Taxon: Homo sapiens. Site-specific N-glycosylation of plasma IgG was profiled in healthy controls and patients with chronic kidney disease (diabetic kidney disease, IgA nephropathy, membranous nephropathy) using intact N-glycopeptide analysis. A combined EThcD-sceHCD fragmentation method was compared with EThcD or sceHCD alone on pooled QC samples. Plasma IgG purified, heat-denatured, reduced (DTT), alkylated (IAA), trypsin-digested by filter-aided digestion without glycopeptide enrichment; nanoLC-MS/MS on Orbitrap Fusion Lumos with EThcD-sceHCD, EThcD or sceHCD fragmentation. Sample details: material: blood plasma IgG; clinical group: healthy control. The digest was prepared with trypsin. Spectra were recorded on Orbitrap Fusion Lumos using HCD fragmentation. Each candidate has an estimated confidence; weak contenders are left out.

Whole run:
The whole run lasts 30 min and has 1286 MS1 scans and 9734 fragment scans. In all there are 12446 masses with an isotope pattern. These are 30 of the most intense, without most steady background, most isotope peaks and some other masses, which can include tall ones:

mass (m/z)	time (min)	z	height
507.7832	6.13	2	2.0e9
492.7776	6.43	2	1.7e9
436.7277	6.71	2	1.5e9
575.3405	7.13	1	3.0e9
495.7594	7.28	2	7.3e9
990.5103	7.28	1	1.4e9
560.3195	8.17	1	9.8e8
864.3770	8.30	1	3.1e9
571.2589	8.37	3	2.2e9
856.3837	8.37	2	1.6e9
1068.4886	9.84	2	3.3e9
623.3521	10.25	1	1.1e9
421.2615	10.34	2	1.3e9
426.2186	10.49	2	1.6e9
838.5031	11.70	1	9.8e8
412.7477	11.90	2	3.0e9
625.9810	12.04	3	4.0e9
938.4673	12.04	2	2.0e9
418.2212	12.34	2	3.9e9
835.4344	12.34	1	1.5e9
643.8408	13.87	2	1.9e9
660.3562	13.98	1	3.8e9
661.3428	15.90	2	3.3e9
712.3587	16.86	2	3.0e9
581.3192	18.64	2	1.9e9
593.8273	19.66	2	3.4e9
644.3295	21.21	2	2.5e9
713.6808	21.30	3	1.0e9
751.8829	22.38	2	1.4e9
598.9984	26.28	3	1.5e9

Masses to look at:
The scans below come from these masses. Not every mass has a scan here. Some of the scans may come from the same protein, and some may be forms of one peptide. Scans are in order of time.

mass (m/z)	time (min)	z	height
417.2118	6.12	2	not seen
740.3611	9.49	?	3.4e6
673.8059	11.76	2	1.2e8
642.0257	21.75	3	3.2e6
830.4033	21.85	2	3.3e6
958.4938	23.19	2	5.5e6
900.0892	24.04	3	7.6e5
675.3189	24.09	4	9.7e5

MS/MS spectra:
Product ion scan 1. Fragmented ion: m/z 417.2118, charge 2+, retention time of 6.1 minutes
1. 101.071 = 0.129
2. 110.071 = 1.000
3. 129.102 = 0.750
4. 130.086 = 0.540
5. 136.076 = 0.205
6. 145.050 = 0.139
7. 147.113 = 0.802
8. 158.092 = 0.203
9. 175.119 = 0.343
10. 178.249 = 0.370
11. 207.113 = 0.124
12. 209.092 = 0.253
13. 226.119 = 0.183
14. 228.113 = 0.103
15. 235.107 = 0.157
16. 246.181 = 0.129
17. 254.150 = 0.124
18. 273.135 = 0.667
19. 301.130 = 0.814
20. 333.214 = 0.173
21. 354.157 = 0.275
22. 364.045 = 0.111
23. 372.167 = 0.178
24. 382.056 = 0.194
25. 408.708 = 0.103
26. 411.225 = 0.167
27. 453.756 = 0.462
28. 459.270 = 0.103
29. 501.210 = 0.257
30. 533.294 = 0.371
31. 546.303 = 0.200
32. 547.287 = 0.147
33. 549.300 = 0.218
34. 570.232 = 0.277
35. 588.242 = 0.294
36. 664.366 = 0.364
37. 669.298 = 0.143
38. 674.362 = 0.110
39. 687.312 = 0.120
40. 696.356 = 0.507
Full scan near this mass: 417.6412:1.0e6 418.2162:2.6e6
Fragment ions: 147.113 = y1, 246.181 = y2, 333.214 = y3, 533.294 = y5, 696.356 = y6, 301.130 = b2, 372.167 = b3, 501.210 = b4, 588.242 = b5, 687.312 = b6, 129.102 = y1-H2O, 130.086 = y1-NH3, 354.157 = b3-H2O, 570.232 = b5-H2O, 669.298 = b6-H2O, 273.135 = a2, 207.113 = int(YA-CO), 235.107 = int(YA), 110.071 = imm(H), 136.076 = imm(Y)
Best match: HYAESVK
Estimated probability: 0.99

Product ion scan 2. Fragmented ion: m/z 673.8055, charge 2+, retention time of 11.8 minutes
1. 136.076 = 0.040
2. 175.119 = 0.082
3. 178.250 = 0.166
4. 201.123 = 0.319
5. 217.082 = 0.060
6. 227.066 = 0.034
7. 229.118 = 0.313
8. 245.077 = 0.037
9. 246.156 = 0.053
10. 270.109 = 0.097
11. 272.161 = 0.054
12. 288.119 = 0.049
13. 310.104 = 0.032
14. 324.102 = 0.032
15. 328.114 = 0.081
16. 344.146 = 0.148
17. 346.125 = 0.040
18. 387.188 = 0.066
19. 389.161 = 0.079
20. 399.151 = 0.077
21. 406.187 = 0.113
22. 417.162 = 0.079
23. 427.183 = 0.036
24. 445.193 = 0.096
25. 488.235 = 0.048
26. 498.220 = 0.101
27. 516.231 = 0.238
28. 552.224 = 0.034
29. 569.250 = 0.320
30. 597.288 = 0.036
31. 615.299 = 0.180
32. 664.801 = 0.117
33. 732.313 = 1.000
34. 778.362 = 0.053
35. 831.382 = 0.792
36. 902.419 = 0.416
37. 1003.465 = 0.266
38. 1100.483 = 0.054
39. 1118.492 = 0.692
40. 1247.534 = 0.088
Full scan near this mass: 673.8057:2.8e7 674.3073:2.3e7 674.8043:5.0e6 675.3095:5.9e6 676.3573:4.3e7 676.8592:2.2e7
Fragment ions: no ion series assigned
Best match: none found

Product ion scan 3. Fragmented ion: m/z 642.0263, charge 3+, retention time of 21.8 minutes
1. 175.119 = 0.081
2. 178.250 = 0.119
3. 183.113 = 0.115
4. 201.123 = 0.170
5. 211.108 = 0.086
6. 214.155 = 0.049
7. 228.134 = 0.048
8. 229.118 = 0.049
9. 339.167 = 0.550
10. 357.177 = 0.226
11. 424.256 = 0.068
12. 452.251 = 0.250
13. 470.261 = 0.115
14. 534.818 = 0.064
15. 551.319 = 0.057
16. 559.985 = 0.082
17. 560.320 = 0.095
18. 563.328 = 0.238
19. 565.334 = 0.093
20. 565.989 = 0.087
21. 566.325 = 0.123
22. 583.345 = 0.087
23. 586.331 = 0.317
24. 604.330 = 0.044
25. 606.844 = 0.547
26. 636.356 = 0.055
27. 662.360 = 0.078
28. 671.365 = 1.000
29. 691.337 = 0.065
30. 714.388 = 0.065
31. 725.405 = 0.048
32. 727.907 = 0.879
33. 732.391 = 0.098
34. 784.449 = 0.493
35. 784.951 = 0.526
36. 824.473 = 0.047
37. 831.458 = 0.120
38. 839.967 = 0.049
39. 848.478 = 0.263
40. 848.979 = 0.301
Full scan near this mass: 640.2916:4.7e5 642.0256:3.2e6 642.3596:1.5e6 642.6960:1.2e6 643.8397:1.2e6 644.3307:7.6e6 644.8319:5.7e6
Fragment ions: no ion series assigned
Best match: unknown

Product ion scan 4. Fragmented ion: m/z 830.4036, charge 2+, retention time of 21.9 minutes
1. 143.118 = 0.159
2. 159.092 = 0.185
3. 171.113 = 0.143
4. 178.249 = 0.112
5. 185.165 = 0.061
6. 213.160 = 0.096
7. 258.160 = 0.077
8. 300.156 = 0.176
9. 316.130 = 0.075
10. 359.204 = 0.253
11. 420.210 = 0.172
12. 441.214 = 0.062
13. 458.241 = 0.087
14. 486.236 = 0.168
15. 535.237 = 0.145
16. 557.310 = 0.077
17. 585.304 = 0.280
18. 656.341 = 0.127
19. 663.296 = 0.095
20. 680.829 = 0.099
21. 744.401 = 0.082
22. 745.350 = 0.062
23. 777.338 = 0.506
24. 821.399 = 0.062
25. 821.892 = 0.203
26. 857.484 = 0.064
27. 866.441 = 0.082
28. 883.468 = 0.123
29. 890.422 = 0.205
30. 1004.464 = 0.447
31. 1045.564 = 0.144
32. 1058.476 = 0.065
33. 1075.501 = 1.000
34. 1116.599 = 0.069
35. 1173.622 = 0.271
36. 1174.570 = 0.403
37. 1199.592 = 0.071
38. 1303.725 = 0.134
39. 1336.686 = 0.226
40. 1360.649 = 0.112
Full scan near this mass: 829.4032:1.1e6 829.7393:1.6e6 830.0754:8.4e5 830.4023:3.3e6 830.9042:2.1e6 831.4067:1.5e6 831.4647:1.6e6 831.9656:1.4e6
Fragment ions: 1004.464 = y9, 1075.501 = y10, 1174.570 = y11, 1360.649 = y12, 680.829 = y12^2+, 745.350 = y13^2+, 171.113 = b2, 300.156 = b3, 486.236 = b4, 585.304 = b5, 656.341 = b6, 1058.476 = y10-NH3, 143.118 = a2, 458.241 = a4, 557.310 = a5, 821.399 = parent-H2O^2+, 821.892 = parent-NH3^2+, 185.165 = int(VI-CO), 213.160 = int(VI), 316.130 = int(EW), 159.092 = imm(W)
Best match: GLEWVAVISYDGSNK plus a sodium ion in place of a proton (+21.982 Da), site not determined
Estimated probability: 0.40
Lower-ranked matches: anything else [0.60]

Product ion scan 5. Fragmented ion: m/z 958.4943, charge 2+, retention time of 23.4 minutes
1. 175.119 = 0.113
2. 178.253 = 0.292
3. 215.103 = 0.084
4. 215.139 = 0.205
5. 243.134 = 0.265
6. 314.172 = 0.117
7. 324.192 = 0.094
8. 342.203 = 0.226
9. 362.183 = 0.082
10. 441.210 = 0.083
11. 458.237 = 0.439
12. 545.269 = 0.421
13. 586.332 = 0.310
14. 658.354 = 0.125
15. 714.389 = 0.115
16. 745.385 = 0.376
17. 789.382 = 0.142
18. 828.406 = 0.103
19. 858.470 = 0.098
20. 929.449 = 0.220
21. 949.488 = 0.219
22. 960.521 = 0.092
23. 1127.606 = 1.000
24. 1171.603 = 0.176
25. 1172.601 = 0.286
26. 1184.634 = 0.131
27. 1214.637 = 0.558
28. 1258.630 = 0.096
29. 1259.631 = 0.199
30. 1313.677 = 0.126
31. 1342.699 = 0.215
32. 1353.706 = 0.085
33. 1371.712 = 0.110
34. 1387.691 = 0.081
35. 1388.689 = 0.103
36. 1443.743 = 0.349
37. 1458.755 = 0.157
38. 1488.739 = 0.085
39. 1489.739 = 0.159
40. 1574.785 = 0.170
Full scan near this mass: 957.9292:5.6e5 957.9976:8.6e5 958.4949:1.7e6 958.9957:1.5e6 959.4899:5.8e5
Fragment ions: 175.119 = y1, 458.237 = y4, 545.269 = y5, 658.354 = y6, 745.385 = y7, 858.470 = y8, 1127.606 = y11, 1214.637 = y12, 1342.699 = y13, 1443.743 = y14, 1574.785 = y15, 243.134 = b2, 342.203 = b3, 789.382 = b7, 1171.603 = b11, 1258.630 = b12, 1371.712 = b13, 1458.755 = b14, 441.210 = y4-NH3, 324.192 = b3-H2O, 1353.706 = b13-H2O, 215.139 = a2, 949.488 = parent-H2O^2+
Best match: EIVMTQSPATLSLSPGER
Estimated probability: 0.99

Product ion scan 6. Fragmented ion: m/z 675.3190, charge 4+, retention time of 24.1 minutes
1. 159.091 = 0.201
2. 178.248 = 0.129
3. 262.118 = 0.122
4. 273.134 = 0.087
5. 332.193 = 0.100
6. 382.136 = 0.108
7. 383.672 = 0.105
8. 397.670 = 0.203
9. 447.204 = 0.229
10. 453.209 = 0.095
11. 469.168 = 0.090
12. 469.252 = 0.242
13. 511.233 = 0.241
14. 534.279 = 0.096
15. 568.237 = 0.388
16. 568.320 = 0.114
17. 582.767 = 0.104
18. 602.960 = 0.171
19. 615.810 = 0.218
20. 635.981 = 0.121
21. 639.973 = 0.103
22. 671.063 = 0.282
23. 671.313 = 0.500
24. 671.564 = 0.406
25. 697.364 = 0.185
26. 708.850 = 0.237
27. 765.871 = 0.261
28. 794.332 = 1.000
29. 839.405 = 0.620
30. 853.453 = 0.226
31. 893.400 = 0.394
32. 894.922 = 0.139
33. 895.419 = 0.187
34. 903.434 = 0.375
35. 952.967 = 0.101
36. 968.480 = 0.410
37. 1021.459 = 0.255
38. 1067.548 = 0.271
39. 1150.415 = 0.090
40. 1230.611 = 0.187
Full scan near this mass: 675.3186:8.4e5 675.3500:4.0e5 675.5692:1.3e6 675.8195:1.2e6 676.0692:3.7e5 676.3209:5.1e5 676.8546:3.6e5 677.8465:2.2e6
Fragment ions: 332.193 = y3, 469.252 = y4, 568.320 = y5, 697.364 = y6, 853.453 = y8, 968.480 = y9, 1067.548 = y10, 534.279 = y10^2+, 1230.611 = y11, 615.810 = y11^2+, 708.850 = y12^2+, 765.871 = y13^2+, 839.405 = y14^2+, 903.434 = y15^2+, 952.967 = y16^2+, 453.209 = b4, 568.237 = b5, 794.332 = b7, 397.670 = b7^2+, 893.400 = b8, 447.204 = b8^2+, 1021.459 = b9, 511.233 = b9^2+, 894.922 = y15-NH3^2+, 671.063 = parent-NH3^4+, 262.118 = int(FN), 382.136 = int(HED), 469.168 = int(SHED), 159.091 = imm(W), 671.313 = parent-NH3^4+ M+1, 671.564 = parent-NH3^4+ M+2, 895.419 = y15-NH3^2+ M+1
Best match: VSHEDPEVQFNWYVDGVEVHNAK
Estimated probability: 0.99

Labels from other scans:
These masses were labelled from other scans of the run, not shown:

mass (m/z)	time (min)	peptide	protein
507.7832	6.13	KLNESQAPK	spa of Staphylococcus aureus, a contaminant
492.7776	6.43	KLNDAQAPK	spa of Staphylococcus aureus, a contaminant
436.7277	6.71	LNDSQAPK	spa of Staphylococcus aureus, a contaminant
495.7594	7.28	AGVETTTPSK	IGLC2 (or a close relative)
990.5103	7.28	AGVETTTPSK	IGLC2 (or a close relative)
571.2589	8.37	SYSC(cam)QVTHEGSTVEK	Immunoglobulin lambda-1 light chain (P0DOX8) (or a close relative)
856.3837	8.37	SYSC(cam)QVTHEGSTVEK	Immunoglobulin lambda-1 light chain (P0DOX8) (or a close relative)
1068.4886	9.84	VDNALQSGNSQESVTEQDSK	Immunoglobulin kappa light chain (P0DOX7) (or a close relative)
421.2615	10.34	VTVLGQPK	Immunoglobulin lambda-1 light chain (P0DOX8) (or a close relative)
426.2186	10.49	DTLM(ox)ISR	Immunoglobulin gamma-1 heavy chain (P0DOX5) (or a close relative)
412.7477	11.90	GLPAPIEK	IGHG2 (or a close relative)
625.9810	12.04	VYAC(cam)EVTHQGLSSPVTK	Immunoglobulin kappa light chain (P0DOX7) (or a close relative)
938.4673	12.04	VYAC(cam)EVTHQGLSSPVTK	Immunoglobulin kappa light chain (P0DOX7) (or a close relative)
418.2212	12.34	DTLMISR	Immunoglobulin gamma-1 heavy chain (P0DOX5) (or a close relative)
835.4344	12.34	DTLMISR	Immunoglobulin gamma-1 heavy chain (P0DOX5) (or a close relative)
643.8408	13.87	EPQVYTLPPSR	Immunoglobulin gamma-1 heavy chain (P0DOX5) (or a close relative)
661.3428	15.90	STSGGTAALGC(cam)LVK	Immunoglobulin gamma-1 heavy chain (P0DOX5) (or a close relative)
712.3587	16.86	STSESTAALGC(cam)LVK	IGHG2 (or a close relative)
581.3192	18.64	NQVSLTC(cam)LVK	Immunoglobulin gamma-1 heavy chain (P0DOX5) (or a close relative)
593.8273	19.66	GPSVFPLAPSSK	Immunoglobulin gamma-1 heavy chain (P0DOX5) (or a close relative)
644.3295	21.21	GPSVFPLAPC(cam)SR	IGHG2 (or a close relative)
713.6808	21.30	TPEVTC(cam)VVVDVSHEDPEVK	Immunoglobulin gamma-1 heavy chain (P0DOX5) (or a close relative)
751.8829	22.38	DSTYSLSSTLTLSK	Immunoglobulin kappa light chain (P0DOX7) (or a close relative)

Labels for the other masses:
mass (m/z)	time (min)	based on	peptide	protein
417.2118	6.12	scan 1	HYAESVK	-
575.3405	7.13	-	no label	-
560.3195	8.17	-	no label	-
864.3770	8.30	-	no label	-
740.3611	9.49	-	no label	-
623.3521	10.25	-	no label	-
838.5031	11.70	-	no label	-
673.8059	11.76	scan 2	no label	-
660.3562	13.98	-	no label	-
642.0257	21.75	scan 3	no label	-
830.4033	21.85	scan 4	GLEWVAVISYDGSNK + a sodium ion in place of a proton (+21.982 Da) (site open) (only a guess)	IGHV3-30-5 (or a close relative), if the peptide is right
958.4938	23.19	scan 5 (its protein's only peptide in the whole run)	EIVMTQSPATLSLSPGER	IGKV3D-7 (rests on one peptide)
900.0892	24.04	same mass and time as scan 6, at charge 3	VSHEDPEVQFNWYVDGVEVHNAK	IGHG2
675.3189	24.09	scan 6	VSHEDPEVQFNWYVDGVEVHNAK	IGHG2
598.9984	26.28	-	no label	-